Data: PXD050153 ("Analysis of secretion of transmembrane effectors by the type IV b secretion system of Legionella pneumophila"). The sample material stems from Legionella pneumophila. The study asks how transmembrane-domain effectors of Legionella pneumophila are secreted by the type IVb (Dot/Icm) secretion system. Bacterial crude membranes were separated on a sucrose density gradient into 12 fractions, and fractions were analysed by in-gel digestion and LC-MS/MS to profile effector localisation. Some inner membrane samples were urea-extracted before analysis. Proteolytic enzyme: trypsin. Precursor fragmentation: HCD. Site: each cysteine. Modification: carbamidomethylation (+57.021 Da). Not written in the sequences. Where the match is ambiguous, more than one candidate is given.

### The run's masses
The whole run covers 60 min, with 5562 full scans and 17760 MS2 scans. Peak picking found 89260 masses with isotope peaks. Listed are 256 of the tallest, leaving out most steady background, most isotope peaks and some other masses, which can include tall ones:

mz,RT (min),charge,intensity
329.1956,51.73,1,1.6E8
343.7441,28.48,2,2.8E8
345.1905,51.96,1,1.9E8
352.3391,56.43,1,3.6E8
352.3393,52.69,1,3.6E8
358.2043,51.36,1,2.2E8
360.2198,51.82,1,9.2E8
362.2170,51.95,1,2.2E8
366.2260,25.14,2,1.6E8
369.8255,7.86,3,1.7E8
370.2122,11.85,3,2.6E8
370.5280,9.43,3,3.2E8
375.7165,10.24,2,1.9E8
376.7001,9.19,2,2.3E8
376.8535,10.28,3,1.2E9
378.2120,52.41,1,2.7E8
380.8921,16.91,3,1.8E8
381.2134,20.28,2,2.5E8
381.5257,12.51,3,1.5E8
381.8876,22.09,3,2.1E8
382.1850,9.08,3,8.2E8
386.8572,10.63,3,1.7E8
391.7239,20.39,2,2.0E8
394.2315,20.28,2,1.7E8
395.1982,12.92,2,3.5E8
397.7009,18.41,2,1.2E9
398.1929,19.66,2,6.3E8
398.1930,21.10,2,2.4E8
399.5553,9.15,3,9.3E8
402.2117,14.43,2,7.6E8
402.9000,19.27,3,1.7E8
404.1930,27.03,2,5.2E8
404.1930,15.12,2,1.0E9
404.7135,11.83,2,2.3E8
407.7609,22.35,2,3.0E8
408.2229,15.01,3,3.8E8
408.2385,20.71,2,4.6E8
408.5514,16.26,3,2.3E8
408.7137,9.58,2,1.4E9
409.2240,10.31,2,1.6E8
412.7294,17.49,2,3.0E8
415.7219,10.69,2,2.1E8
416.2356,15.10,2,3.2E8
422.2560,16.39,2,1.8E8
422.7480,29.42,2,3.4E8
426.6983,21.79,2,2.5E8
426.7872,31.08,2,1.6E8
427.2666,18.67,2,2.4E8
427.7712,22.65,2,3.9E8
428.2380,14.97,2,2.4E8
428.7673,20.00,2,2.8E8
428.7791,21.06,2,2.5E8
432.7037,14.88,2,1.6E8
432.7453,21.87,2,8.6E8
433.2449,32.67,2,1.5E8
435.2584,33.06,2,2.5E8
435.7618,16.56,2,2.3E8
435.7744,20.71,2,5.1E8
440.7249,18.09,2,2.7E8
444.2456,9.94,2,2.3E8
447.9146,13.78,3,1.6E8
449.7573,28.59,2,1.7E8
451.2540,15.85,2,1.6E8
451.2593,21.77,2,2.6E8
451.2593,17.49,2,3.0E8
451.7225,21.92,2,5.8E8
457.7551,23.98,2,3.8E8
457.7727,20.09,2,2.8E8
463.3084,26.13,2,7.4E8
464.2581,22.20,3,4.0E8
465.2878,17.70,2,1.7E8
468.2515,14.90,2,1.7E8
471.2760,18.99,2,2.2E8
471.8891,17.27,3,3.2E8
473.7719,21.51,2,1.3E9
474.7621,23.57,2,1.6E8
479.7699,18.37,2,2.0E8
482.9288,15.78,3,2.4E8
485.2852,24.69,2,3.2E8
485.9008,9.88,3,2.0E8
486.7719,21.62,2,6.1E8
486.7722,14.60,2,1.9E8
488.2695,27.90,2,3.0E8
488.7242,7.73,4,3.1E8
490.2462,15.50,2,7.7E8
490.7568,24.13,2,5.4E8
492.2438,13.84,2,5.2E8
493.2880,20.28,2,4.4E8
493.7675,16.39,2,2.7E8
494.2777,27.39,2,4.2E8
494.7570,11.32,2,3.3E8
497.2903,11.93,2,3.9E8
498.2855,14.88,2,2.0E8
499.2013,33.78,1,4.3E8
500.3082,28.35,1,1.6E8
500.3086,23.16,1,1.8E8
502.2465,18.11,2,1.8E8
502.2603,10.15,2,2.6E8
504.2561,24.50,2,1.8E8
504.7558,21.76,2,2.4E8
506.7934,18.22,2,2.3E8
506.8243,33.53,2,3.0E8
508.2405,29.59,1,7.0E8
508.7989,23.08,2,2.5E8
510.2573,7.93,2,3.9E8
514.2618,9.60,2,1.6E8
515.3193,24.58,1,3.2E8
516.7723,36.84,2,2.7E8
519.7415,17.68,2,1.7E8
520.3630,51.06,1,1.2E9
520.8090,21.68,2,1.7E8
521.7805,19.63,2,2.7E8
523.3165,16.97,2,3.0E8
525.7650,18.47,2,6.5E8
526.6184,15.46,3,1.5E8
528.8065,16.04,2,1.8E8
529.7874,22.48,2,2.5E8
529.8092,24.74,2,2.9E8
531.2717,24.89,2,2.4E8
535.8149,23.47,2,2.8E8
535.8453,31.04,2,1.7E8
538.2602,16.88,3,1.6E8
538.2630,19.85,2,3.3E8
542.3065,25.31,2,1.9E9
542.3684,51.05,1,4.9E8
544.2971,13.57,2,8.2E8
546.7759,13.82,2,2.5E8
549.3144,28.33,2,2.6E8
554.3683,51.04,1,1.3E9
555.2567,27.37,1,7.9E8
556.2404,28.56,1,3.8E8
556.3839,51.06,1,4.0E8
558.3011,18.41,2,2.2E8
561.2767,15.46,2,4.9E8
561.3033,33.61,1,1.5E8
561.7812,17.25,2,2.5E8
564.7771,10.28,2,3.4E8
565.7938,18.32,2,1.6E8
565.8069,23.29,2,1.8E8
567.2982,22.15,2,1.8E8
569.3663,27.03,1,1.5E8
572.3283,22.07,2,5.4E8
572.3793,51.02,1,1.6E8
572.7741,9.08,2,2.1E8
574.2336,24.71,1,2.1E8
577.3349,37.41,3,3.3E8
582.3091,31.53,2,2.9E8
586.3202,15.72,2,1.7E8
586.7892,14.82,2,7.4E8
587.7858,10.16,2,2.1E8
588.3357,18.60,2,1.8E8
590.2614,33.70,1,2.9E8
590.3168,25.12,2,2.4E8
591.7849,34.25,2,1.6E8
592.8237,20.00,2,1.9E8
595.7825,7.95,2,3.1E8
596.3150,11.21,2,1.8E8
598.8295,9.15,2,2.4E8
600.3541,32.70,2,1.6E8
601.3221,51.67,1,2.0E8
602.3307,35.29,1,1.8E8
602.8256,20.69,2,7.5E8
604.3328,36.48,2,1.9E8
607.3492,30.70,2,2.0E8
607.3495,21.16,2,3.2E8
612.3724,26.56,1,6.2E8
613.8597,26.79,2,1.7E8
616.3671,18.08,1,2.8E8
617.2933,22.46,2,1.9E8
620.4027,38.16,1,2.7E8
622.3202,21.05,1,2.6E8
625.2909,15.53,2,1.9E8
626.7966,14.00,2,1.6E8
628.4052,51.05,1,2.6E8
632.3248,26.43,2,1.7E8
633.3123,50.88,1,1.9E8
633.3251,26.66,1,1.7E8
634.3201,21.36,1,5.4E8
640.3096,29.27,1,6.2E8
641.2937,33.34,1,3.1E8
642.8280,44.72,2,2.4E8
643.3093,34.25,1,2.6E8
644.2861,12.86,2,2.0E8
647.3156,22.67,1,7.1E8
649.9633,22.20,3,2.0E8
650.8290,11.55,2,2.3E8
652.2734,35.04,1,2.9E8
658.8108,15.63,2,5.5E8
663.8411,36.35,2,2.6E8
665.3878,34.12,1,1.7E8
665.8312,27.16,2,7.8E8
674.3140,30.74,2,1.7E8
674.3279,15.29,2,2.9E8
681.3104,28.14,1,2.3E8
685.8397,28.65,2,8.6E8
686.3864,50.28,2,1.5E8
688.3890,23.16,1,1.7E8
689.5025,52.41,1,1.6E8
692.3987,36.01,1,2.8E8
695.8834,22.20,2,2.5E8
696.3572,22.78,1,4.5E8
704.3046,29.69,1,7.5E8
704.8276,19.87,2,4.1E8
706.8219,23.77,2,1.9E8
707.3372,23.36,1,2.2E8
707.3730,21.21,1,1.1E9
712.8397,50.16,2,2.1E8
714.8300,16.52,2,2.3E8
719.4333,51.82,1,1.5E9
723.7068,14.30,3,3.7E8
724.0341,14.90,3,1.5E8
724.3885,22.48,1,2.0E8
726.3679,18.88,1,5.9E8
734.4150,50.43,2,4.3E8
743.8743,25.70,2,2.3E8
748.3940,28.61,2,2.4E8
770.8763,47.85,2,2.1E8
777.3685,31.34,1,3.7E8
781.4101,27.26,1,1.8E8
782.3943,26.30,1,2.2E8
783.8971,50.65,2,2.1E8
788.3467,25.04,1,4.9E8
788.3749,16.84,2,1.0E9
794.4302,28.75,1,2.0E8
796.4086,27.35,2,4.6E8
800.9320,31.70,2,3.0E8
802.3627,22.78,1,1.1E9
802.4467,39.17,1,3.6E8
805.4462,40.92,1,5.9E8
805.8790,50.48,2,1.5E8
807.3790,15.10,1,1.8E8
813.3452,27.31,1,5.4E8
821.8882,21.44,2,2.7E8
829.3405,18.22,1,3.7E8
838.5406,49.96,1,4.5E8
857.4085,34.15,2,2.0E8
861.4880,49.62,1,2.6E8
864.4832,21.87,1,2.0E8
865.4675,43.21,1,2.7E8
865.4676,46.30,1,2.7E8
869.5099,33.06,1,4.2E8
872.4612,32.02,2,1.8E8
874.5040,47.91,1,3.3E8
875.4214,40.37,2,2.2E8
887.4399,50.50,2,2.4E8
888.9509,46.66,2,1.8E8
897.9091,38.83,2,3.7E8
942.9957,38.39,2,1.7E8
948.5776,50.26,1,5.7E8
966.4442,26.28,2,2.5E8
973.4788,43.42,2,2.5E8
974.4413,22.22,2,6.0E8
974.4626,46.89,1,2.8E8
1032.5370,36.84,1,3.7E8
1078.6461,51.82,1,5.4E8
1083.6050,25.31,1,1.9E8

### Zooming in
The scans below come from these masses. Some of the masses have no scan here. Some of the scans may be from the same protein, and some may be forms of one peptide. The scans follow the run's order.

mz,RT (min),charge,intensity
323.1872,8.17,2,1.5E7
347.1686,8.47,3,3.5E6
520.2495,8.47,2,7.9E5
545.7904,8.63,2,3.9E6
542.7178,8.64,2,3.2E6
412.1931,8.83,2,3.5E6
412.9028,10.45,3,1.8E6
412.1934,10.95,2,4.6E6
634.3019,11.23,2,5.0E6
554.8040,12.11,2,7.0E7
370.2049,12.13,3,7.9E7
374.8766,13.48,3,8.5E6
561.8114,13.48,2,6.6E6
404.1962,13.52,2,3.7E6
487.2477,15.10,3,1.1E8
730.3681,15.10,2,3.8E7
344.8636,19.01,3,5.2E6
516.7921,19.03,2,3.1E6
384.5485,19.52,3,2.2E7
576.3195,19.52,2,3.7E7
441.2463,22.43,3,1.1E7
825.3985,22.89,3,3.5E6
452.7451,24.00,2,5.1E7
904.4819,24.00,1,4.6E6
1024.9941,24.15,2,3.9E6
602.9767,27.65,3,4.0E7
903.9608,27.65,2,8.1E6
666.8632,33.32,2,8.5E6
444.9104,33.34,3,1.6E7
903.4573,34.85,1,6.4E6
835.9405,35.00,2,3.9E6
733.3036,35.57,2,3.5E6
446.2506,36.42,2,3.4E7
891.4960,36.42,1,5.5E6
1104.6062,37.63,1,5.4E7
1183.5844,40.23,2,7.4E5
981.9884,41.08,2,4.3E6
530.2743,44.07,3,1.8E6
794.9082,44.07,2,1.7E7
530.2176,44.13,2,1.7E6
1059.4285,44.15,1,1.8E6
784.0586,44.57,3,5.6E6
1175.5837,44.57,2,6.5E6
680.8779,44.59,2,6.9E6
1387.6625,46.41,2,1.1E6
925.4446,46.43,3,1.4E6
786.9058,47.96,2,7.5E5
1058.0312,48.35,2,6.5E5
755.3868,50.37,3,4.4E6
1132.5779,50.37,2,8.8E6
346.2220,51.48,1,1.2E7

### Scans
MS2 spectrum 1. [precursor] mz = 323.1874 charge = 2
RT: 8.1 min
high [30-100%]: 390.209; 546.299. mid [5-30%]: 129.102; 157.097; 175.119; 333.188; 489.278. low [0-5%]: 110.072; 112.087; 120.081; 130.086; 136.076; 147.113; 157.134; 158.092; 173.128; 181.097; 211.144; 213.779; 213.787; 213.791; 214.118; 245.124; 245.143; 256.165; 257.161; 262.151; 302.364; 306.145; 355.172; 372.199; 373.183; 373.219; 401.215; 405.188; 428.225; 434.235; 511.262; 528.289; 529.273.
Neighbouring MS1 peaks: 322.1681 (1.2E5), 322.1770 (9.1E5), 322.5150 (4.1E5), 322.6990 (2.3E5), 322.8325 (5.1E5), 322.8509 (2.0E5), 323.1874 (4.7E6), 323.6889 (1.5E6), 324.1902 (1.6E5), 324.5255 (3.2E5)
Call: VGVGASR (high, 99%)
Peak identities: 546.30 [y6], 390.21 [y4], 489.28 [y5], 157.10 [b2], 129.10 [a2], 175.12 [y1], 333.19 [y3], 245.12 [y2-NH3], 245.14 [y5^2+], 373.18 [y4-NH3], 529.27 [y6-NH3], 158.09 [y1-NH3], 262.15 [y2], 214.12 [int. GVG], 528.29 [y6-H2O], 256.17 [b3], 372.20 [y4-H2O], 112.09 [imm. R-NH3]

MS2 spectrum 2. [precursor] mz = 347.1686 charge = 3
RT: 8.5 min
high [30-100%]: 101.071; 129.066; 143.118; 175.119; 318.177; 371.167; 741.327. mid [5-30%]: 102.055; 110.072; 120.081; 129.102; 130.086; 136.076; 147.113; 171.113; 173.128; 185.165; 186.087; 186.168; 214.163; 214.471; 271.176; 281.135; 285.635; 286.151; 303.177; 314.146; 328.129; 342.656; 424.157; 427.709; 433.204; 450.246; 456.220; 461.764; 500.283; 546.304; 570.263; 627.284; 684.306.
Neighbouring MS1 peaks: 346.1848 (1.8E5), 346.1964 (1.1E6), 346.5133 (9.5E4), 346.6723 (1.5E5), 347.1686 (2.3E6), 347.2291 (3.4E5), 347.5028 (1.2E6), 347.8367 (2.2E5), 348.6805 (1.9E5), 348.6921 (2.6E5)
Call: GAGLGGGHDE(+14.02)R (fairly high, 90%)
Peak identities: 143.12 [int. GL-CO], 101.07 [a2], 318.18 [y2], 741.33 [y7], 371.17 [y7^2+], 129.07 [b2], 175.12 [y1], 285.64 [y4^2+], 171.11 [int. GL], 433.20 [y3], 110.07 [imm. H], 342.66 [y6^2+], 684.31 [y6], 186.09 [b3], 314.15 [y5^2+], 427.71 [y8^2+], 627.28 [y5], 456.22 [y9^2+], 570.26 [y4]

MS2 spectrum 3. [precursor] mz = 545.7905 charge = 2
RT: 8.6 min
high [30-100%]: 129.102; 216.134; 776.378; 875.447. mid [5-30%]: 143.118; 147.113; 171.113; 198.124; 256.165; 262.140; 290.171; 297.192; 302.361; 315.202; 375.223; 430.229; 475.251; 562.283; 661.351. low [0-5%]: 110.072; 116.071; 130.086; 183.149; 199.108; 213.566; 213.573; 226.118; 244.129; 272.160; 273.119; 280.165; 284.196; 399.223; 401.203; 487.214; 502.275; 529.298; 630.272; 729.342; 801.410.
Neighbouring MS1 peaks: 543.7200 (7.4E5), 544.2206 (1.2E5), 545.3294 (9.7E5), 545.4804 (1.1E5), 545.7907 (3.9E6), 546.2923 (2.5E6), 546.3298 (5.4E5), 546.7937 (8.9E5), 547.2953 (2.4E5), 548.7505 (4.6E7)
Call: SKVDVSGQE(+14.02)K (fairly high, 90%)
Peak identities: 129.10 [y1-H2O], 875.45 [y8], 776.38 [y7], 216.13 [b2], 562.28 [y5], 661.35 [y6], 315.20 [b3], 147.11 [y1], 297.19 [b3-H2O], 198.12 [b2-H2O], 475.25 [y4], 430.23 [b4], 290.17 [y2], 130.09 [y1-NH3], 529.30 [b5], 199.11 [b2-NH3], 502.28 [y9^2+], 272.16 [y2-H2O], 401.20 [int. VDVS], 801.41 [b8], 273.12 [int. SGQ], 244.13 [int. VSG], 226.12 [int. VSG-H2O]

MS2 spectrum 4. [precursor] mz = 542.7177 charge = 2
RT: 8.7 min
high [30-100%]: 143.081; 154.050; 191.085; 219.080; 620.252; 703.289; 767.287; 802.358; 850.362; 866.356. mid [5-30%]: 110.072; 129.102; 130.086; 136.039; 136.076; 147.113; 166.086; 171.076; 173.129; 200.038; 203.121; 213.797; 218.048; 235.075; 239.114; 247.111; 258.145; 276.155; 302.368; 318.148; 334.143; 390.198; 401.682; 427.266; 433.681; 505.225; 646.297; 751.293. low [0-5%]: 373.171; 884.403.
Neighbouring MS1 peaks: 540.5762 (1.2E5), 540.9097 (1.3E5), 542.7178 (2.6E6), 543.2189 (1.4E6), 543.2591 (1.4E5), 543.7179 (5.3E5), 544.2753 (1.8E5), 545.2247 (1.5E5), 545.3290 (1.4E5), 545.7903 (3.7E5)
Call: SMVM(+15.99)DDNEK (fairly high, 90%) / SM(+15.99)VMDDNEK (very low, 5%)
The site of the modification is ambiguous.
Peak identities, assuming the first: 191.09 [a2], 219.08 [b2], 767.29 [y6], 866.36 [y7], 620.25 [y5], 802.36 [y7-CH4SO], 703.29 [y6-CH4SO], 505.23 [y4], 433.68 [y7^2+], 147.11 [y1], 390.20 [y3], 129.10 [y1-H2O], 401.68 [y7-CH4SO^2+], 318.15 [b3], 130.09 [y1-NH3], 247.11 [int. VM(+15.99)], 276.16 [y2], 258.15 [y2-H2O], 373.17 [y3-NH3]

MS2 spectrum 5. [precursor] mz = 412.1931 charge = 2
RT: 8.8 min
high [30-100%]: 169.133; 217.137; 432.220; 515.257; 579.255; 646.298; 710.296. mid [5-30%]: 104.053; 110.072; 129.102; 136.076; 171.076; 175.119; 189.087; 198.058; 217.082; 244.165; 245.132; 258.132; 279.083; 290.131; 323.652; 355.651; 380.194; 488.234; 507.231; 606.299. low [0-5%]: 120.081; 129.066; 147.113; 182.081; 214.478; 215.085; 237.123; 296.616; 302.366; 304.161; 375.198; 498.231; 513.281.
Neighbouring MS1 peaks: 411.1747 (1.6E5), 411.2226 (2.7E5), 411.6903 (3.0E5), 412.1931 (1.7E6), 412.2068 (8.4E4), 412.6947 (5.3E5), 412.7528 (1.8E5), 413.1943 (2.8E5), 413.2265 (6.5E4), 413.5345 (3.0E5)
Call: IMM(+15.99)GAER (high, 99%)
Peak identities: 579.26 [y5], 515.26 [y5-CH4SO], 217.14 [a2], 432.22 [y4], 646.30 [y6-CH4SO], 710.30 [y6], 175.12 [y1], 355.65 [y6^2+], 245.13 [b2], 104.05 [imm. M], 323.65 [y6-CH4SO^2+], 258.13 [y5-CH4SO^2+], 279.08 [int. MM(+15.99)], 380.19 [prec-CH4SO^2+], 290.13 [y5^2+], 129.07 [int. GA], 304.16 [y2], 375.20 [y3]

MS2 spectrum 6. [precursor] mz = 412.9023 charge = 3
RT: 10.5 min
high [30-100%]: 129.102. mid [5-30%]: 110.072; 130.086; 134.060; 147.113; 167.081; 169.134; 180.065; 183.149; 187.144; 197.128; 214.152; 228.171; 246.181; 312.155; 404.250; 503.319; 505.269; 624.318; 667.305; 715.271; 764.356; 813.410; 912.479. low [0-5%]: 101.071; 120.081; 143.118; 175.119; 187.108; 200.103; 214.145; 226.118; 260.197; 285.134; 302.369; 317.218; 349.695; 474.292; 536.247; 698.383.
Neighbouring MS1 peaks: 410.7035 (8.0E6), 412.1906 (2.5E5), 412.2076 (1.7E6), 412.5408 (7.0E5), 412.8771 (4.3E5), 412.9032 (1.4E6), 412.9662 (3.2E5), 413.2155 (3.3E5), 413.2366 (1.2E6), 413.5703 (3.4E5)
Call: KVPVDSHVEVK (high, 99%)
Peak identities: 129.10 [y1-H2O], 147.11 [y1], 505.27 [y9^2+], 813.41 [y7], 130.09 [y1-NH3], 110.07 [imm. H], 246.18 [y2], 912.48 [y8], 312.16 [int. PVD], 228.17 [b2], 349.70 [y6^2+], 474.29 [y4], 536.25 [int. PVDSH], 698.38 [y6]

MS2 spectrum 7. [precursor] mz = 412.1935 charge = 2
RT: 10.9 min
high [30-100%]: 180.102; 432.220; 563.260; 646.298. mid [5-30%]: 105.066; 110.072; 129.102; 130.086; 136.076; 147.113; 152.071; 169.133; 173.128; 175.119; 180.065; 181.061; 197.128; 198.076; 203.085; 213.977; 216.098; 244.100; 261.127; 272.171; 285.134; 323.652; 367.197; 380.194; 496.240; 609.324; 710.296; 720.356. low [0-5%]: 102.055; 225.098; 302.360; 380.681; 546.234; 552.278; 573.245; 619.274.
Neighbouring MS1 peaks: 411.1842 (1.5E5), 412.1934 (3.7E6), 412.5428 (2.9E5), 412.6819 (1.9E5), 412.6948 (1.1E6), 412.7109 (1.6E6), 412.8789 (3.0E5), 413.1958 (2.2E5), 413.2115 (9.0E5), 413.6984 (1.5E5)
The same precursor as scan 5, but 2 min later. A modification may sit on another residue here, which would move the fragments between the two sites. Recurring here: scan 5's y1, y4 and y6.
Call: IM(+15.99)MGAER (high, 99%)
Peak identities: 563.26 [y5], 646.30 [y6-CH4SO], 432.22 [y4], 710.30 [y6], 175.12 [y1], 261.13 [b2], 380.19 [prec-CH4SO^2+], 197.13 [b2-CH4SO], 546.23 [y5-NH3], 102.06 [imm. E]

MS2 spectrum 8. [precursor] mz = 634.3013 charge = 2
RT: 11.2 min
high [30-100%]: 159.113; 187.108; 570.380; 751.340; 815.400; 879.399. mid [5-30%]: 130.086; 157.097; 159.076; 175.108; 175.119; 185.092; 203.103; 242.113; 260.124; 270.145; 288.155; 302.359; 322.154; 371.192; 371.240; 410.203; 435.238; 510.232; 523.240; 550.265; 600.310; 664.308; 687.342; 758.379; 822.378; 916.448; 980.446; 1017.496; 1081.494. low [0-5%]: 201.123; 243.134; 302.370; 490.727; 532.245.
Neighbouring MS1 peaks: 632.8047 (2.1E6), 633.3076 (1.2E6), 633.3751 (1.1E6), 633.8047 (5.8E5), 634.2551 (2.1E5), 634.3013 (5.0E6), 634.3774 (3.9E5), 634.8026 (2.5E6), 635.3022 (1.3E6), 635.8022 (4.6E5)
Call: SVTTGASNDIM(+15.99)R (high, 99%)
Peak identities: 159.11 [a2], 879.40 [y8], 187.11 [b2], 751.34 [y6], 815.40 [y8-CH4SO], 1081.49 [y10], 980.45 [y9], 1017.50 [y10-CH4SO], 916.45 [y9-CH4SO], 687.34 [y6-CH4SO], 203.10 [int. TT], 175.11 [int. TT-CO], 185.09 [int. TT-H2O], 822.38 [y7], 288.16 [b3], 371.19 [b4-H2O], 758.38 [y7-CH4SO], 270.15 [b3-H2O], 664.31 [y5], 435.24 [y3], 175.12 [y1], 242.11 [int. TTG-H2O], 159.08 [int. TG], 322.15 [y2], 550.27 [y4], 371.24 [y3-CH4SO], 600.31 [y5-CH4SO], 260.12 [int. TTG], 490.73 [y9^2+], 201.12 [int. VT]

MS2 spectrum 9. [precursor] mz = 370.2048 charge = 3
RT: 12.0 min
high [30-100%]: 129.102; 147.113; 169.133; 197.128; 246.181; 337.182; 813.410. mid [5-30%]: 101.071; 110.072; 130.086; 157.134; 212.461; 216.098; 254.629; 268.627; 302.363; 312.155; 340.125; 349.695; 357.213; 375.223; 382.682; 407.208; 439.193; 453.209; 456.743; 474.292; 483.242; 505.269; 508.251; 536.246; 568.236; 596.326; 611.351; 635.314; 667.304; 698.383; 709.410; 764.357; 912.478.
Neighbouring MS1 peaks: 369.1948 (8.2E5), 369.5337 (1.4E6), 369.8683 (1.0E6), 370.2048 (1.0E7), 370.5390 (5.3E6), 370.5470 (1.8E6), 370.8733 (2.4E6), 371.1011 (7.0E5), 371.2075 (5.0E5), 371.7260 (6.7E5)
Relative to scan 6, this peptide measures about 128.09 Da lighter. The peaks in common include that scan's y1, y2, y4, y6, y6^2+, y7, y8 and y9^2+.
Call: VPVDSHVEVK (high, 99%)
Peak identities: 169.13 [a2], 813.41 [y7], 129.10 [y1-H2O], 246.18 [y2], 147.11 [y1], 337.18 [y9^3+], 197.13 [b2], 130.09 [y1-NH3], 456.74 [y8^2+], 505.27 [y9^2+], 912.48 [y8], 312.16 [int. PVD], 474.29 [y4], 407.21 [y7^2+], 698.38 [y6], 349.70 [y6^2+], 536.25 [int. PVDSH], 439.19 [int. VDSH], 375.22 [y3], 357.21 [y3-H2O], 340.13 [int. DSH], 110.07 [imm. H], 453.21 [int. SHVE], 635.31 [b6], 611.35 [y5]

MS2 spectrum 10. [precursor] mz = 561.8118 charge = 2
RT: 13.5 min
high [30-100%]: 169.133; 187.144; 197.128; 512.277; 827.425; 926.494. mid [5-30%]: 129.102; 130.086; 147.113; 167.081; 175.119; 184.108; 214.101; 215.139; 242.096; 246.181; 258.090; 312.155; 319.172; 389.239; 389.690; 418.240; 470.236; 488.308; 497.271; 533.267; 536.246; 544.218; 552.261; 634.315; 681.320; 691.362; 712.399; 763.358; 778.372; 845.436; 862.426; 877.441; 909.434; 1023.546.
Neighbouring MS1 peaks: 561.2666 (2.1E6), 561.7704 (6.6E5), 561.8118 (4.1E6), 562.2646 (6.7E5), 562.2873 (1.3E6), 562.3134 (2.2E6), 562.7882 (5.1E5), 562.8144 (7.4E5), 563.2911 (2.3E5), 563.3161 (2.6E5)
Against scan 9, the neutral mass is about 14.02 Da heavier. Recurring here: scan 9's b2, y1 and y2. Moved by the same mass: scan 9's y3 to 389.24, y4 to 488.31, y6 to 712.40, y7 to 827.43, y8 to 926.49.
Call: VPVDSHVE(+14.02)VK (fairly high, 90%)
Peak identities: 512.28 [y9^2+], 827.43 [y7], 169.13 [a2], 926.49 [y8], 197.13 [b2], 147.11 [y1], 1023.55 [y9], 129.10 [y1-H2O], 877.44 [b8], 712.40 [y6], 130.09 [y1-NH3], 246.18 [y2], 312.16 [int. PVD], 389.24 [y3], 536.25 [int. PVDSH], 488.31 [y4]

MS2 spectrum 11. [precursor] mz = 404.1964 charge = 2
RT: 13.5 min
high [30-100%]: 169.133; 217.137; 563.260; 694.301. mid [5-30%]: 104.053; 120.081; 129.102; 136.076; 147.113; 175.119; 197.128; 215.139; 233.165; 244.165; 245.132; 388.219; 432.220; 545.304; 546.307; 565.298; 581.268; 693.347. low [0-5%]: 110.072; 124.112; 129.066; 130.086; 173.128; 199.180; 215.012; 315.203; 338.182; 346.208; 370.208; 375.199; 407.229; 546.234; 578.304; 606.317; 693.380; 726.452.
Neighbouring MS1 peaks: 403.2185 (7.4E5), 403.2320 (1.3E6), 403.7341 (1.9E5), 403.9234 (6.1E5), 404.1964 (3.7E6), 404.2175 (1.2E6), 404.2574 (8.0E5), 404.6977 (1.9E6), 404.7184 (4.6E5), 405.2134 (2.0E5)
Relative to scan 5, this peptide measures about 15.99 Da lighter. The peaks in common include that scan's b2, y1, y3 and y4. Moved by the same mass: scan 5's y5 to 563.26, y6 to 694.30.
Call: IMMGAER (high, 98%)
Peak identities: 563.26 [y5], 217.14 [a2], 694.30 [y6], 432.22 [y4], 175.12 [y1], 245.13 [b2], 104.05 [imm. M], 546.23 [y5-NH3], 375.20 [y3], 129.07 [int. GA]

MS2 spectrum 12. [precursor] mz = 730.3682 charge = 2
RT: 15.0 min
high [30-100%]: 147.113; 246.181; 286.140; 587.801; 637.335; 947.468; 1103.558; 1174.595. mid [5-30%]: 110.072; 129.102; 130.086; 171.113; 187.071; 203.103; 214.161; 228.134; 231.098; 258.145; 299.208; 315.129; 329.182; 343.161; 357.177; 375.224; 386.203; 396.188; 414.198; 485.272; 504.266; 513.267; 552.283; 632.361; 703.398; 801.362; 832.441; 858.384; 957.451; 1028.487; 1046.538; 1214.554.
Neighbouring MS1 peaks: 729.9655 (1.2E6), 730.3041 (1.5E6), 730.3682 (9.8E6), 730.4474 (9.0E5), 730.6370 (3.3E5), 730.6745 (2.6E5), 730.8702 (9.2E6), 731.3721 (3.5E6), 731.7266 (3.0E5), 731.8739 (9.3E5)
Call: ADVAGVDEAKEEVK (high, 99%)
Peak identities: 286.14 [b3], 1103.56 [y10], 947.47 [y8], 1174.60 [y11], 587.80 [y11^2+], 246.18 [y2], 147.11 [y1], 637.34 [y12^2+], 414.20 [b5], 552.28 [y10^2+], 129.10 [y1-H2O], 1046.54 [y9], 832.44 [y7], 703.40 [y6], 357.18 [b4], 1214.55 [b12], 187.07 [b2], 130.09 [y1-NH3], 258.15 [a3], 632.36 [y5], 386.20 [a5], 504.27 [y4], 343.16 [int. DVAG], 171.11 [int. VA], 396.19 [b5-H2O], 513.27 [b6], 228.13 [int. VAG], 485.27 [a6], 329.18 [a4], 375.22 [y3]

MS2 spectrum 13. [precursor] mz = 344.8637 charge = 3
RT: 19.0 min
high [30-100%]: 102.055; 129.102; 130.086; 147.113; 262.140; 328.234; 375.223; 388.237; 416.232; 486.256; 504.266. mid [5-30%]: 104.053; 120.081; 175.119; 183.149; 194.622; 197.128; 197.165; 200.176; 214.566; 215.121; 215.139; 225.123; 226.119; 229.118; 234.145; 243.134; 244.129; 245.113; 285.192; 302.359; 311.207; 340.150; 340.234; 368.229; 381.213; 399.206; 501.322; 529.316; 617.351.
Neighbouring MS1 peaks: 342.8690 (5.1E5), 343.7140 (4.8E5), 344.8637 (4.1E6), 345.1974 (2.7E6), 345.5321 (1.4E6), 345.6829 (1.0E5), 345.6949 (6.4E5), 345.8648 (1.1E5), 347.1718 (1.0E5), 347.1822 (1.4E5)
Call: KVGMIELDK (high, 99%)
Peak identities: 262.14 [y2], 147.11 [y1], 416.23 [b4], 486.26 [y4-H2O], 129.10 [y1-H2O], 375.22 [y3], 504.27 [y4], 102.06 [imm. E], 130.09 [y1-NH3], 388.24 [a4], 529.32 [b5], 501.32 [a5], 225.12 [int. IE-H2O], 104.05 [imm. M], 215.14 [int. IE-CO], 285.19 [b3], 244.13 [y2-H2O], 243.13 [int. IE], 617.35 [y5], 200.18 [a2], 245.11 [y2-NH3], 399.21 [b4-NH3], 229.12 [int. LD]

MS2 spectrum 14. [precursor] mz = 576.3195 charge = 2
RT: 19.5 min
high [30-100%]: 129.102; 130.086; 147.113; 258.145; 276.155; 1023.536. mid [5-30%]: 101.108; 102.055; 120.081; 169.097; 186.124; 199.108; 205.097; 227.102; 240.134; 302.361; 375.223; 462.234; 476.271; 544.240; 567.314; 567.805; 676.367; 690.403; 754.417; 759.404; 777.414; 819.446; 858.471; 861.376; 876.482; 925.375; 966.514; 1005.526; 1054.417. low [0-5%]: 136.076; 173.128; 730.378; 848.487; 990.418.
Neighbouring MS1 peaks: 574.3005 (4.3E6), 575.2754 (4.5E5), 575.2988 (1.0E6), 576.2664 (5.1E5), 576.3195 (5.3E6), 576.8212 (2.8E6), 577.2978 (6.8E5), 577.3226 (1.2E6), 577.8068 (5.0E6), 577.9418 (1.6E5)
Call: KGFELTTVEK (high, 99%)
Peak identities: 129.10 [y1-H2O], 1023.54 [y9], 147.11 [y1], 258.15 [y2-H2O], 276.16 [y2], 130.09 [y1-NH3], 876.48 [b8], 567.81 [prec-NH3^2+], 102.06 [imm. E], 966.51 [y8], 777.41 [b7], 1005.53 [b9], 819.45 [y7], 120.08 [imm. F], 690.40 [y6], 759.40 [b7-H2O], 375.22 [y3], 186.12 [b2], 476.27 [y4], 858.47 [b8-H2O], 169.10 [b2-NH3], 101.11 [a1], 676.37 [b6], 567.31 [prec-H2O^2+], 462.23 [b4], 205.10 [int. GF], 848.49 [a8]

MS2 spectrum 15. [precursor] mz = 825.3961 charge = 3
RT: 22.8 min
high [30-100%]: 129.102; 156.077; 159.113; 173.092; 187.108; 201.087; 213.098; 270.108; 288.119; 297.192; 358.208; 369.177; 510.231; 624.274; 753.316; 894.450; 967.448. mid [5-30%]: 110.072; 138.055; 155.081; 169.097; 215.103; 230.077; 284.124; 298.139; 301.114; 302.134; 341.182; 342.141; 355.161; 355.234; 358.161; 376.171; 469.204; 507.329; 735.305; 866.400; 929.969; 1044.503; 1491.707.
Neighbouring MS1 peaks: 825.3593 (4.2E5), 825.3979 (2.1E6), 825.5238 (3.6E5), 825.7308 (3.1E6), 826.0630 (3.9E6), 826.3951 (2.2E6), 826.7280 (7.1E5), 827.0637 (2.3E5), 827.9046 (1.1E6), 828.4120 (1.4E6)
Call: AESVNDAPVKPVNGETIENPAEGH (high, 99%)
Peak identities: 510.23 [y5], 201.09 [b2], 213.10 [y2], 156.08 [y1], 270.11 [b3-H2O], 894.45 [y17^2+], 624.27 [y6], 288.12 [b3], 753.32 [y7], 187.11 [int. SV], 173.09 [a2], 159.11 [int. SV-CO], 369.18 [b4-H2O], 967.45 [y9], 866.40 [y8], 342.14 [y3], 284.12 [int. DAP], 1044.50 [y20^2+], 929.97 [y18^2+], 110.07 [imm. H], 169.10 [int. AP], 301.11 [int. NDA], 355.16 [int. PAEG], 298.14 [int. PAE], 735.31 [y7-H2O], 230.08 [int. ND]

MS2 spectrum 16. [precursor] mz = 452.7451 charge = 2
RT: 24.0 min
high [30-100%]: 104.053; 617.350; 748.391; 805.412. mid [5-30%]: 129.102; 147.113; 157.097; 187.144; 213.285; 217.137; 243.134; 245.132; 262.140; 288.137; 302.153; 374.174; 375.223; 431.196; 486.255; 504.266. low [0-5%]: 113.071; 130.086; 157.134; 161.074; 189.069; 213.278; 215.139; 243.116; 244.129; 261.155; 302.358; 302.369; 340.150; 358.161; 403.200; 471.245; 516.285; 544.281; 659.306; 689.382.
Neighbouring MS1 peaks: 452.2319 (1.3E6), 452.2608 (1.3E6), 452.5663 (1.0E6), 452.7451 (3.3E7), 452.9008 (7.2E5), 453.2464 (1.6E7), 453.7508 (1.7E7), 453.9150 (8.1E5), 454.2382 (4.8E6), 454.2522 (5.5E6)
Against scan 13, the neutral mass is about 128.09 Da lighter. The peaks in common include scan 13's y1, y2, y3, y4 and y5. Shifted by that mass: scan 13's b3 to 157.10 (b2 here), b4 to 288.14 (b3 here).
Call: VGMIELDK (high, 99%)
Peak identities: 805.41 [y7], 617.35 [y5], 104.05 [imm. M], 748.39 [y6], 504.27 [y4], 375.22 [y3], 157.10 [b2], 129.10 [a2], 262.14 [y2], 217.14 [int. MI-CO], 147.11 [y1], 431.20 [int. GMIE], 243.13 [int. IE], 486.26 [y4-H2O], 374.17 [int. MIE], 302.15 [int. GMI], 288.14 [b3], 245.13 [int. MI], 130.09 [y1-NH3], 189.07 [int. GM], 471.25 [int. IELD], 215.14 [int. IE-CO], 244.13 [y2-H2O], 340.15 [int. ELD-H2O], 358.16 [int. ELD], 161.07 [int. GM-CO]

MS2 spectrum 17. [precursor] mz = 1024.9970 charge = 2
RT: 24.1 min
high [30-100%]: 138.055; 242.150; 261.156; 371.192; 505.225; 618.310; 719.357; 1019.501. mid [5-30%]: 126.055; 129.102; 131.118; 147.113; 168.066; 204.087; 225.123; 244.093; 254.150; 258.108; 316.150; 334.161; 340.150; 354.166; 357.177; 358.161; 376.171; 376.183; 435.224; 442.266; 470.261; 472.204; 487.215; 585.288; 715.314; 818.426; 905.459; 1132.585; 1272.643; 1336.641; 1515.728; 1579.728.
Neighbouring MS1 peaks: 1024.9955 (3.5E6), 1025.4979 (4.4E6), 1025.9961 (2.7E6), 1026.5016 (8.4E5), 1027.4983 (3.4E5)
Call: LQEVDQGM(+15.99)INSVTIEDNK (high, 99%)
Peak identities: 242.15 [b2], 371.19 [b3], 719.36 [y6], 505.23 [y4], 261.16 [y2], 1019.50 [y9], 618.31 [y5], 376.18 [y3], 358.16 [int. IED], 1336.64 [y12], 225.12 [b2-NH3], 905.46 [y8], 1132.59 [y10], 129.10 [y1-H2O], 1579.73 [y14], 487.22 [y4-H2O], 470.26 [b4], 818.43 [y7], 357.18 [int. QEV], 1272.64 [y12-CH4SO], 258.11 [int. QE], 585.29 [b5], 1515.73 [y14-CH4SO], 354.17 [b3-NH3], 147.11 [y1], 442.27 [a4], 472.20 [int. QEVD], 244.09 [int. DQ], 340.15 [int. IED-H2O]

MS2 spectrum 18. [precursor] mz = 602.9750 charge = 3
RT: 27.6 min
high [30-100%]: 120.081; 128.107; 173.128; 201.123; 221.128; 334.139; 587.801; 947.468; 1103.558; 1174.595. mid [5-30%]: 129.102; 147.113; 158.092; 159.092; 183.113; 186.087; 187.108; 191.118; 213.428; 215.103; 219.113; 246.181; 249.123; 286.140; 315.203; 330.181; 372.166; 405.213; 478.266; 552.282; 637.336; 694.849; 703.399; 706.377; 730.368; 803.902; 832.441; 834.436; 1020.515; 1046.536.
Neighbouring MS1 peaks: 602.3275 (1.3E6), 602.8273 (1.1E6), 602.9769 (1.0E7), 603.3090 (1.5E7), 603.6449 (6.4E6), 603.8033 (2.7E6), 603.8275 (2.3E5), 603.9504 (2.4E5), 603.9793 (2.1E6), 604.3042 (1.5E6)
Against scan 12, this peptide measures about 347.18 Da heavier. Shared peaks include that scan's y7, y8, y9, y10, y10^2+, y11, y11^2+ and y12^2+.
Call: VTFADVAGVDEAKEEVK (high, 99%)
Peak identities: 120.08 [imm. F], 173.13 [a2], 201.12 [b2], 1103.56 [y10], 1174.60 [y11], 334.14 [int. FAD], 947.47 [y8], 221.13 [int. TF-CO], 587.80 [y11^2+], 246.18 [y2], 147.11 [y1], 191.12 [int. FA-CO], 730.37 [y14^2+], 694.85 [y13^2+], 286.14 [int. ADV], 187.11 [int. DV-CO], 219.11 [int. FA], 183.11 [b2-H2O], 803.90 [y15^2+], 129.10 [y1-H2O], 330.18 [b3-H2O], 249.12 [int. TF], 637.34 [y12^2+], 552.28 [y10^2+], 215.10 [int. DV], 832.44 [y7], 703.40 [y6], 1046.54 [y9]

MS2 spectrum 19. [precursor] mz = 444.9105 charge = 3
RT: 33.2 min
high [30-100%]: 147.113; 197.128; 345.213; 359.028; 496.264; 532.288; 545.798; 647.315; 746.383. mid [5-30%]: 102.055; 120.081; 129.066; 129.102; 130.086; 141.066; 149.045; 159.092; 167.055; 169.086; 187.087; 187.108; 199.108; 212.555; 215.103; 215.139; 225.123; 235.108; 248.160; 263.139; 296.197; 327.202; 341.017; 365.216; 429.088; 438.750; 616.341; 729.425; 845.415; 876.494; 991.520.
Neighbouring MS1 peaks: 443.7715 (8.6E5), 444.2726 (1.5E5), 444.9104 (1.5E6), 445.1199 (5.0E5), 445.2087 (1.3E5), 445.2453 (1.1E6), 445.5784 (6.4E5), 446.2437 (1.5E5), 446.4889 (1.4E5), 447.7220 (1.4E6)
Call: ELVDFLRDPTK (high, 99%)
Peak identities: 345.21 [y3], 496.26 [y8^2+], 147.11 [y1], 545.80 [y9^2+], 532.29 [int. DFLR], 215.14 [a2], 438.75 [y7^2+], 129.10 [y1-H2O], 120.08 [imm. F], 130.09 [y1-NH3], 248.16 [y2], 225.12 [b2-H2O], 215.10 [int. VD], 199.11 [int. PT], 327.20 [y3-H2O], 729.43 [y6], 991.52 [y8], 187.11 [int. VD-CO], 102.06 [a1], 876.49 [y7], 616.34 [y5], 365.22 [y6^2+]

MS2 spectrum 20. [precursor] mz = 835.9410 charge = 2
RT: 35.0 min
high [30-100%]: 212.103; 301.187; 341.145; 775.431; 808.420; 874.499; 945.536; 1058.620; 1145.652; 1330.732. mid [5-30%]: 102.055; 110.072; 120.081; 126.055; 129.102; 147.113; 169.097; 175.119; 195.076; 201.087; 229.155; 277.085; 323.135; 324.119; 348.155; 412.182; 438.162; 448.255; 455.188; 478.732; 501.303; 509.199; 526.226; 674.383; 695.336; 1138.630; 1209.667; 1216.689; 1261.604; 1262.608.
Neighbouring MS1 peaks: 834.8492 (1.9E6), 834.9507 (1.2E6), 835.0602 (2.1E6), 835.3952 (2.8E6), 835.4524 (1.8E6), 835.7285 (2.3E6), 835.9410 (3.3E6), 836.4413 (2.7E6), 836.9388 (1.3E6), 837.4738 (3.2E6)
Call: NPENASIAVTTGLLDR (high, 99%)
Peak identities: 945.54 [y9], 1145.65 [y11], 775.43 [y7], 874.50 [y8], 1330.73 [y13], 1058.62 [y10], 341.15 [b3], 212.10 [b2], 1216.69 [y12], 175.12 [y1], 526.23 [b5], 509.20 [b5-NH3], 455.19 [b4], 195.08 [b2-NH3], 324.12 [b3-NH3], 674.38 [y6], 438.16 [b4-NH3], 323.14 [b3-H2O], 412.18 [int. PENA], 102.06 [imm. E]

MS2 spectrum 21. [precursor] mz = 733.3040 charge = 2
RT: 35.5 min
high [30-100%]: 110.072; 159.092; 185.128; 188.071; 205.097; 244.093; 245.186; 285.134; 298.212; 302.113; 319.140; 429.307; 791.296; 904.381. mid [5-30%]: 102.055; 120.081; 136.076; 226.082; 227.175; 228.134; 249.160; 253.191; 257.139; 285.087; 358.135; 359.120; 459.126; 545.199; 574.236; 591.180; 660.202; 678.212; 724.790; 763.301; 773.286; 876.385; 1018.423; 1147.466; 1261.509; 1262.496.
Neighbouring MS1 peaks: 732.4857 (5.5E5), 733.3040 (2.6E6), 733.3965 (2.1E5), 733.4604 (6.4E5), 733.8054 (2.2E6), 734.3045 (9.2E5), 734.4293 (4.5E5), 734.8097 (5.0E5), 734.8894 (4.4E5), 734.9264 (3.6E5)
Call: unidentified

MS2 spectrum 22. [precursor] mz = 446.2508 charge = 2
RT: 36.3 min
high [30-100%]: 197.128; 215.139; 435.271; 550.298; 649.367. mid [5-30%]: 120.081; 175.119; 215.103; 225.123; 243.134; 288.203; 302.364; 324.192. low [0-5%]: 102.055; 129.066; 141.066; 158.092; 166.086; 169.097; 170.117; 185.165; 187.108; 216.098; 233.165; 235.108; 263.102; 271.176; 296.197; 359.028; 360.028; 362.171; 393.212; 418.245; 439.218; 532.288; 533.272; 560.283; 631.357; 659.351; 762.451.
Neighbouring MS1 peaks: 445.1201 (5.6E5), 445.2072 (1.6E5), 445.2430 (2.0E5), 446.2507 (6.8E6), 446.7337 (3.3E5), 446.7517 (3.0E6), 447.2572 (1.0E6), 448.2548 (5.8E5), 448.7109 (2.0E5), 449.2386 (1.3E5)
Relative to scan 19, this peptide measures about 441.22 Da lighter. Moved by the same mass: that scan's y5 to 175.12 (y1 here), y6 to 288.20 (y2 here), y7 to 435.27 (y3 here), y8 to 550.30 (y4 here).
Call: ELVDFLR (high, 99%)
Peak identities: 550.30 [y4], 649.37 [y5], 435.27 [y3], 215.14 [a2], 175.12 [y1], 288.20 [y2], 243.13 [b2], 120.08 [imm. F], 215.10 [int. VD], 225.12 [b2-H2O], 324.19 [b3-H2O], 532.29 [y4-H2O], 102.06 [a1], 439.22 [b4-H2O], 271.18 [y2-NH3], 187.11 [int. VD-CO], 263.10 [int. DF], 762.45 [y6], 418.25 [y3-NH3], 158.09 [y1-NH3], 533.27 [y4-NH3], 362.17 [int. VDF], 235.11 [int. DF-CO], 631.36 [y5-H2O]

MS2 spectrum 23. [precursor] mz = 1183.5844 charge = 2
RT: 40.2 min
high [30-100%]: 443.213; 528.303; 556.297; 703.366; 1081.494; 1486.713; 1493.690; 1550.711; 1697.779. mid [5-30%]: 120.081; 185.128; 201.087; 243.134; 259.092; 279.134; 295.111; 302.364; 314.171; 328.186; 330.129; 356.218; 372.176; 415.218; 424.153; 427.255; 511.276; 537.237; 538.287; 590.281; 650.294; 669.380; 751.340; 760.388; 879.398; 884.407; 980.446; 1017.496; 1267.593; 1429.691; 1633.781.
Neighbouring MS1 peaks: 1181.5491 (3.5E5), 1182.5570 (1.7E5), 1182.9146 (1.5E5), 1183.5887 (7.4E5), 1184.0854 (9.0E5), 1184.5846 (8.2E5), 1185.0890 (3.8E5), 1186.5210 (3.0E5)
Against scan 8, the neutral mass is about 1098.57 Da heavier. Shared peaks include scan 8's y6, y8, y9 and y10.
Call: IAEELIFGPESVTTGASNDIM(+15.99)R (high, 99%)
Peak identities: 556.30 [b5], 443.21 [b4], 1550.71 [y15], 1081.49 [y10], 1697.78 [y16], 528.30 [a5], 1486.71 [y15-CH4SO], 1493.69 [y14], 330.13 [int. AEE], 1633.78 [y16-CH4SO], 669.38 [b6], 372.18 [int. EEL], 751.34 [y6], 1429.69 [y14-CH4SO], 879.40 [y8], 314.17 [b3], 1017.50 [y10-CH4SO], 356.22 [int. ELI], 201.09 [int. AE], 980.45 [y9], 243.13 [int. EL], 185.13 [b2], 120.08 [imm. F], 538.29 [b5-H2O], 259.09 [int. EE], 415.22 [a4], 1267.59 [y12]

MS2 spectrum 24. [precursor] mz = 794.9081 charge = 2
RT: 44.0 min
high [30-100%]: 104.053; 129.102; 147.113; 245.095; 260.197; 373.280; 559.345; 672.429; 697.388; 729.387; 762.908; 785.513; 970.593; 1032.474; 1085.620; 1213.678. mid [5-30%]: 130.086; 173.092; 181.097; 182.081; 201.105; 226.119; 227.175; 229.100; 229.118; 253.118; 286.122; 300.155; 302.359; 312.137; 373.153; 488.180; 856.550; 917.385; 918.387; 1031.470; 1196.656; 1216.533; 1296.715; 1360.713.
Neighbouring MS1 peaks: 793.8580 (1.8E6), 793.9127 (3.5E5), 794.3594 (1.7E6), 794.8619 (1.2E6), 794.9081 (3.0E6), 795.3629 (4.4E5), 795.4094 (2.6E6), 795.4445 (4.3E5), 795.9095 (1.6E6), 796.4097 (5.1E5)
Call: MPM(+15.99)QDNALLGELLK (high, 99%)
Peak identities: 729.39 [y13^2+], 762.91 [prec-CH4SO^2+], 559.35 [y5], 104.05 [imm. M], 147.11 [y1], 697.39 [y13-CH4SO^2+], 1085.62 [y10], 672.43 [y6], 260.20 [y2], 1213.68 [y11], 785.51 [y7], 129.10 [y1-H2O], 245.10 [int. PM(+15.99)], 970.59 [y9], 373.28 [y3], 201.11 [a2], 1296.72 [y12-CH4SO], 856.55 [y8], 300.16 [int. LGE], 130.09 [y1-NH3], 1360.71 [y12], 227.18 [int. LL], 918.39 [b8 M+1], 312.14 [b3-CH4SO], 1196.66 [y11-NH3], 488.18 [int. PM(+15.99)QD], 229.10 [b2], 917.39 [b8], 1216.53 [b11], 373.15 [int. PM(+15.99)Q]

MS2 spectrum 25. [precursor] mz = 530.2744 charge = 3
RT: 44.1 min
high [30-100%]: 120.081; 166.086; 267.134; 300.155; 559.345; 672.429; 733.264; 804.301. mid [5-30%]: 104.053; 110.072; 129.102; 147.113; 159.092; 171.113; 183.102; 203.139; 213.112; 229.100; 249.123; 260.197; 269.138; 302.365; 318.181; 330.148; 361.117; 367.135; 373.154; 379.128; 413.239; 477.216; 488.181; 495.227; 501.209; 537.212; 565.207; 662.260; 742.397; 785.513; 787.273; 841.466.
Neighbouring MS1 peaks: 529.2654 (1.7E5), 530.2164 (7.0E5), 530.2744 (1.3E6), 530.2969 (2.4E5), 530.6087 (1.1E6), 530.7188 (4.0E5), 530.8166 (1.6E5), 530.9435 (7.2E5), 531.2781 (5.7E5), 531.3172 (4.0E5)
The same neutral mass as scan 24, in a different charge state and at about the same time. Recurring here: that scan's b2, y1, y2, y5, y6 and y7.
Call: MPM(+15.99)QDNALLGELLK (fairly high, 90%) / M(+15.99)PMQDNALLGELLK (very low, 5%)
The site of the modification is ambiguous.
Peak identities, assuming the first: 672.43 [y6], 559.35 [y5], 804.30 [b7], 300.16 [int. LGE], 733.26 [b6], 413.24 [int. LLGE], 785.51 [y7], 260.20 [y2], 104.05 [imm. M], 147.11 [y1], 229.10 [b2], 787.27 [b7-NH3], 129.10 [y1-H2O], 488.18 [int. PM(+15.99)QD], 373.15 [int. PM(+15.99)Q]

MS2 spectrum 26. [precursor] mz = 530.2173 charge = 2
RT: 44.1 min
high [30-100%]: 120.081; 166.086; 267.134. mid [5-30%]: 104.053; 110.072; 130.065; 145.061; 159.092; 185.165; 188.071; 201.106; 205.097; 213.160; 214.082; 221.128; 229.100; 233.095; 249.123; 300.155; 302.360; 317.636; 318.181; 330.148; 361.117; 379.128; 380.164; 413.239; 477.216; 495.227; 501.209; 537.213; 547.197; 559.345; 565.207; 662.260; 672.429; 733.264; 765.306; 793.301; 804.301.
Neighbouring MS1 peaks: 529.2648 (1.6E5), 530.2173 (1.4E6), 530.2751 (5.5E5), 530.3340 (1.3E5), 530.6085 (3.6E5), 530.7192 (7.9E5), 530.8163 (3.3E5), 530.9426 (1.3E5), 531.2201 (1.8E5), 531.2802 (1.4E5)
Call: SGSM(+15.99)WPMTF (high, 99%)
Peak identities: 166.09 [y1], 120.08 [imm. F], 267.13 [y2], 477.22 [y4-H2O], 361.12 [b4-H2O], 229.10 [int. PM], 565.21 [b5], 537.21 [a5], 662.26 [b6], 104.05 [imm. M], 201.11 [int. PM-CO], 379.13 [b4], 249.12 [y2-H2O], 330.15 [int. PMT], 495.23 [y4], 501.21 [b5-CH4SO], 547.20 [b5-H2O], 793.30 [b7], 159.09 [imm. W], 145.06 [b2], 214.08 [b3-H2O], 765.31 [a7], 233.10 [int. MT], 380.16 [y3-H2O]

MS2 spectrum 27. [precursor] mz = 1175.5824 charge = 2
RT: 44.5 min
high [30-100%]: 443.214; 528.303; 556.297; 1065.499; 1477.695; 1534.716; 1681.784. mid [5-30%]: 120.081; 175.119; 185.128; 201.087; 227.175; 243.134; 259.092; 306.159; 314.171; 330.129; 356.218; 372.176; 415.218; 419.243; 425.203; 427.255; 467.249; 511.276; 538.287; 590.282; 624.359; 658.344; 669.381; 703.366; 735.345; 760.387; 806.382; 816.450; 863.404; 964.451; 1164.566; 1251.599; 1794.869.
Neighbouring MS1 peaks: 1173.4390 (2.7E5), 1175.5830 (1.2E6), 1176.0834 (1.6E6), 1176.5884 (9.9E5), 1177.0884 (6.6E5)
Compared with scan 23, the neutral mass is about 16.00 Da lighter. Shared peaks include scan 23's b2, b3, b4, b5 and b6. Moved by the same mass: scan 23's y6 to 735.35, y8 to 863.40, y9 to 964.45, y10 to 1065.50, y12 to 1251.60.
Call: IAEELIFGPESVTTGASNDIMR (high, 99%)
Peak identities: 556.30 [b5], 443.21 [b4], 1534.72 [y15], 1681.78 [y16], 1477.70 [y14], 1065.50 [y10], 528.30 [a5], 330.13 [int. AEE], 669.38 [b6], 863.40 [y8], 372.18 [int. EEL], 735.35 [y6], 964.45 [y9], 201.09 [int. AE], 419.24 [y3], 314.17 [b3], 185.13 [b2], 1251.60 [y12], 243.13 [int. EL], 356.22 [int. ELI], 538.29 [b5-H2O], 1164.57 [y11], 259.09 [int. EE], 1794.87 [y17], 175.12 [y1], 415.22 [a4], 120.08 [imm. F], 306.16 [y2], 425.20 [b4-H2O], 227.18 [int. LI], 816.45 [b7], 806.38 [y7]

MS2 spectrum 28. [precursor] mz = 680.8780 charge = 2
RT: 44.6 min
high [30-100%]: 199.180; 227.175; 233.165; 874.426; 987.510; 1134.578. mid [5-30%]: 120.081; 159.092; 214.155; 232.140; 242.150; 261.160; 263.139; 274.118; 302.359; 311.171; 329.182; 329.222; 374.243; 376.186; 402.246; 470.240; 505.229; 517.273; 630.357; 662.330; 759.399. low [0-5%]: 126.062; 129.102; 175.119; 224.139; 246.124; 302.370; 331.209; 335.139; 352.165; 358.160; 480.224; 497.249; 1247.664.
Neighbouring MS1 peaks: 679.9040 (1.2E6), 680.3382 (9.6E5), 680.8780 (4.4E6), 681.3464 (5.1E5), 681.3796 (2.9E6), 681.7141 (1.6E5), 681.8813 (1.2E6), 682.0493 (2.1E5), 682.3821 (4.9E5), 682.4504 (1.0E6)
Call: IIFIDEIDAVGR (high, 99%)
Peak identities: 199.18 [a2], 1134.58 [y10], 874.43 [y8], 227.18 [b2], 987.51 [y9], 233.17 [int. IF-CO], 120.08 [imm. F], 374.24 [b3], 759.40 [y7], 402.25 [y4], 517.27 [y5], 630.36 [y6], 261.16 [int. IF], 232.14 [y2], 376.19 [int. FID], 505.23 [int. FIDE], 358.16 [int. IDE], 1247.66 [y11], 331.21 [y3], 175.12 [y1]

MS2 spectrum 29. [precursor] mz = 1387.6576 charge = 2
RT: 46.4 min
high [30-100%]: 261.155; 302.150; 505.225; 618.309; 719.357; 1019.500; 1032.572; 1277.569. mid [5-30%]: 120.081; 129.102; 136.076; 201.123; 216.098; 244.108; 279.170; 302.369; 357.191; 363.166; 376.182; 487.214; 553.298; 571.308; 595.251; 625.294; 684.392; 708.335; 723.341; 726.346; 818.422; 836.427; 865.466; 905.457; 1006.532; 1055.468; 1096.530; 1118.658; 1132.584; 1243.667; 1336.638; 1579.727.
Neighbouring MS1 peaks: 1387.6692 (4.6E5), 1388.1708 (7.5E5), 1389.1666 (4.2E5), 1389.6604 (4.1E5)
Compared with scan 17, the neutral mass is about 725.32 Da heavier. Recurring here: that scan's y5, y6, y7, y8, y9, y10, y12 and y14. Shifted by that mass: scan 17's b3 to 1096.53 (b9 here).
Call: ISYSQFLQEVDQGM(+15.99)INSVTIEDNK (high, 99%)
Peak identities: 719.36 [y6], 505.23 [y4], 261.16 [y2], 1019.50 [y9], 618.31 [y5], 376.18 [y3], 905.46 [y8], 708.34 [b6-H2O], 1579.73 [y14], 487.21 [y4-H2O], 1336.64 [y12], 818.42 [y7], 726.35 [b6], 120.08 [imm. F], 136.08 [imm. Y], 129.10 [y1-H2O], 201.12 [b2], 363.17 [int. SQF], 1096.53 [b9], 1132.58 [y10], 216.10 [int. SQ]

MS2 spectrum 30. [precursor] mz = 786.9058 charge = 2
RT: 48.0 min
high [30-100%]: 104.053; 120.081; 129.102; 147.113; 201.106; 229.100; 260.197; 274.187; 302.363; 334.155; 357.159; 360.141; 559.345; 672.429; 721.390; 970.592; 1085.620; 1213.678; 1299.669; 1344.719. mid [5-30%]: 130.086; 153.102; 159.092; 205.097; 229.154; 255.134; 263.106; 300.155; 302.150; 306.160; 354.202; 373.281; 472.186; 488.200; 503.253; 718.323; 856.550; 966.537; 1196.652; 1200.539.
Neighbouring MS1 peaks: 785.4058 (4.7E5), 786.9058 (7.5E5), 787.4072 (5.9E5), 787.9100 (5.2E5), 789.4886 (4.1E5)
Relative to scan 25, the neutral mass is about 16.00 Da lighter. Recurring here: that scan's b2, y1, y2, y5 and y6.
Call: MPMQDNALLGELLK (fairly high, 90%)
Peak identities: 721.39 [y13^2+], 104.05 [imm. M], 201.11 [a2], 1085.62 [y10], 559.35 [y5], 1213.68 [y11], 147.11 [y1], 1344.72 [y12], 360.14 [b3], 229.10 [b2], 672.43 [y6], 260.20 [y2], 970.59 [y9], 129.10 [y1-H2O], 357.16 [int. PMQ], 472.19 [int. PMQD], 1196.65 [y11-NH3], 373.28 [y3], 300.16 [int. LGE], 856.55 [y8], 130.09 [y1-NH3], 488.20 [b4], 1200.54 [b11]

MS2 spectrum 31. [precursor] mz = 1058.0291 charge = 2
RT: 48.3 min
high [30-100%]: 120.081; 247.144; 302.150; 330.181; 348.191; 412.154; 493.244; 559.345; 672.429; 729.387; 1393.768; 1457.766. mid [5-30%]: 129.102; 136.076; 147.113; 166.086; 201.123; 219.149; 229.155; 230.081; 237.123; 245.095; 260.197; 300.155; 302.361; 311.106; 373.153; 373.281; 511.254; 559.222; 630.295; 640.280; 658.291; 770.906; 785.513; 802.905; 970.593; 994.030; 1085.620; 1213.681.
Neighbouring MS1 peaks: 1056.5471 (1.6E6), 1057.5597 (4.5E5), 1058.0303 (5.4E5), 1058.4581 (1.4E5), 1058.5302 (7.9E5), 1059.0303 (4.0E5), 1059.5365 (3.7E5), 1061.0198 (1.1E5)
Relative to scan 24, this peptide measures about 526.24 Da heavier. Shared peaks include scan 24's y3, y5, y6, y7, y9, y10, y11 and y13^2+.
Call: FVTYM(+15.99)PM(+15.99)QDNALLGELLK (high, 99%)
Peak identities: 1457.77 [y13], 729.39 [y13^2+], 1393.77 [y13-CH4SO], 559.35 [y5], 120.08 [imm. F], 348.19 [b3], 330.18 [b3-H2O], 247.14 [b2], 412.15 [int. TYM(+15.99)], 672.43 [y6], 493.24 [b4-H2O], 219.15 [a2], 136.08 [imm. Y], 147.11 [y1], 311.11 [int. YM(+15.99)], 373.28 [y3], 770.91 [y14-CH4SO^2+], 260.20 [y2], 970.59 [y9], 1213.68 [y11], 300.16 [int. LGE], 658.29 [b5], 1085.62 [y10], 785.51 [y7], 245.10 [int. M(+15.99)P], 129.10 [y1-H2O], 511.25 [b4], 802.91 [y14^2+], 630.30 [a5], 373.15 [int. PM(+15.99)Q], 640.28 [b5-H2O], 201.12 [int. VT]

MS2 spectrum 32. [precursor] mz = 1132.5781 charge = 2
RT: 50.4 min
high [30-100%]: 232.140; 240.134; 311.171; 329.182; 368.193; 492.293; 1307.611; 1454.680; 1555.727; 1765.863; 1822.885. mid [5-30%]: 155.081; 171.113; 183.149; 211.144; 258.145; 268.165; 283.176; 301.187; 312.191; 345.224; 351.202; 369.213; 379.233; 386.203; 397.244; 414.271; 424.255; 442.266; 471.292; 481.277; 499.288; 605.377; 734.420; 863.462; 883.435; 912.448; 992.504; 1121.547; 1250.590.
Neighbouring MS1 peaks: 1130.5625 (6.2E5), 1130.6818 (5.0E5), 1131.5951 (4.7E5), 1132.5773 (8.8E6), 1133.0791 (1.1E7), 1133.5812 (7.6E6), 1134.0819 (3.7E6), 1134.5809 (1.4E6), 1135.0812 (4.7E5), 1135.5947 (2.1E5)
Call: GLSALGPLTFGEEEEEIFLGR (high, 99%)
Peak identities: 1307.61 [y11], 311.17 [b4-H2O], 1454.68 [y12], 1822.89 [y16], 329.18 [b4], 492.29 [y4], 1555.73 [y13], 1765.86 [y15], 232.14 [y2], 240.13 [b3-H2O], 414.27 [a5], 345.22 [y3], 883.44 [y15^2+], 1121.55 [y9], 605.38 [y5], 992.50 [y8], 258.15 [b3], 268.17 [int. LGP], 863.46 [y7], 183.15 [int. PL-CO], 171.11 [b2], 471.29 [a6], 155.08 [int. GP], 442.27 [b5], 1250.59 [y10], 734.42 [y6], 481.28 [b6-H2O], 312.19 [int. PLT], 211.14 [int. PL], 424.26 [b5-H2O], 499.29 [b6], 369.21 [int. GPLT], 301.19 [a4]

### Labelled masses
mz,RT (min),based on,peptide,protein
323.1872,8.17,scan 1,VGVGASR,ftsH
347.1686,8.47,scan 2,GAGLGGGHDE(+14.02)R,ftsH
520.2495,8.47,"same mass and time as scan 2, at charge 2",GAGLGGGHDE(+14.02)R,ftsH
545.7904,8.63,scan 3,SKVDVSGQE(+14.02)K,ftsH
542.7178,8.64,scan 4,SMVM(+15.99)DDNEK (site uncertain),ftsH
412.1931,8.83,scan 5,IMM(+15.99)GAER,ftsH
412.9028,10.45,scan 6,KVPVDSHVEVK,ftsH
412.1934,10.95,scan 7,IM(+15.99)MGAER,ftsH
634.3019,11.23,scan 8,SVTTGASNDIM(+15.99)R,ftsH
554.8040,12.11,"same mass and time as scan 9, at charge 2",VPVDSHVEVK,ftsH
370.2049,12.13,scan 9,VPVDSHVEVK,ftsH
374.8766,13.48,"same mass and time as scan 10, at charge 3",VPVDSHVE(+14.02)VK,ftsH
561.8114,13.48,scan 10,VPVDSHVE(+14.02)VK,ftsH
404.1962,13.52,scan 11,IMMGAER,ftsH
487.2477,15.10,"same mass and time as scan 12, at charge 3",ADVAGVDEAKEEVK,ftsH
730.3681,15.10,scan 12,ADVAGVDEAKEEVK,ftsH
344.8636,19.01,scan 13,KVGMIELDK,ftsH
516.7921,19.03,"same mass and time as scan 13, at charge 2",KVGMIELDK,ftsH
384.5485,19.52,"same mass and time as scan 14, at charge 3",KGFELTTVEK,nuoB
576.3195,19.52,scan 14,KGFELTTVEK,nuoB
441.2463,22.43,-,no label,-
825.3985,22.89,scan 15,AESVNDAPVKPVNGETIENPAEGH,a variant or close relative of ftsH
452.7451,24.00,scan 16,VGMIELDK,ftsH
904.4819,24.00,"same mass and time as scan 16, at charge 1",VGMIELDK,ftsH
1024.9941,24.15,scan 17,LQEVDQGM(+15.99)INSVTIEDNK,ftsH
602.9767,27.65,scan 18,VTFADVAGVDEAKEEVK,ftsH
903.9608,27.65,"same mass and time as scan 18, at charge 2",VTFADVAGVDEAKEEVK,ftsH
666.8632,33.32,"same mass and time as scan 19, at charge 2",ELVDFLRDPTK,ftsH
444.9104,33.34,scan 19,ELVDFLRDPTK,ftsH
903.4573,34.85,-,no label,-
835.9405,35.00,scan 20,NPENASIAVTTGLLDR,htpX
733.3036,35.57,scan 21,no label,-
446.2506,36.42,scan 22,ELVDFLR,ftsH
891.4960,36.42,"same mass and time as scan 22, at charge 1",ELVDFLR,ftsH
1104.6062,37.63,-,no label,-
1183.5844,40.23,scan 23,IAEELIFGPESVTTGASNDIM(+15.99)R,ftsH
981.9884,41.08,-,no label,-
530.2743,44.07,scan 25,MPM(+15.99)QDNALLGELLK (site uncertain),ftsH
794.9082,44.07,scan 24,MPM(+15.99)QDNALLGELLK,ftsH
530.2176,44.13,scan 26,SGSM(+15.99)WPMTF,nuoB
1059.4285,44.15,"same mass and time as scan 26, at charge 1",SGSM(+15.99)WPMTF,nuoB
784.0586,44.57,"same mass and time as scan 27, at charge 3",IAEELIFGPESVTTGASNDIMR,ftsH
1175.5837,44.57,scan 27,IAEELIFGPESVTTGASNDIMR,ftsH
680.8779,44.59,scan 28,IIFIDEIDAVGR,ftsH
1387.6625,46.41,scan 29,ISYSQFLQEVDQGM(+15.99)INSVTIEDNK,ftsH
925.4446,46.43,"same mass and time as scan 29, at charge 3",ISYSQFLQEVDQGM(+15.99)INSVTIEDNK,ftsH
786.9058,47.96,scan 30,MPMQDNALLGELLK,ftsH
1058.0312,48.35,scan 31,FVTYM(+15.99)PM(+15.99)QDNALLGELLK,ftsH
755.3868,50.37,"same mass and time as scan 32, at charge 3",GLSALGPLTFGEEEEEIFLGR,ftsH
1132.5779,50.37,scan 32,GLSALGPLTFGEEEEEIFLGR,ftsH
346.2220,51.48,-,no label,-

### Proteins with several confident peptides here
- Scans 1, 2, 3, 4, 5, 6, 7, 8, 9, 10, 11, 12, 13, 15, 16, 17, 18, 19, 22, 23, 24, 25, 27, 28, 29, 30, 31 and 32: 22 peptides of ATP-dependent zinc metalloprotease FtsH (ftsH, A0AAN5T7W4) or of its close relatives.
- Scans 14 and 26: 2 peptides of NADH-quinone oxidoreductase subunit B (nuoB, Q5ZRT9). These scans cover residues 9-18 and 25-33 of its 158 residues.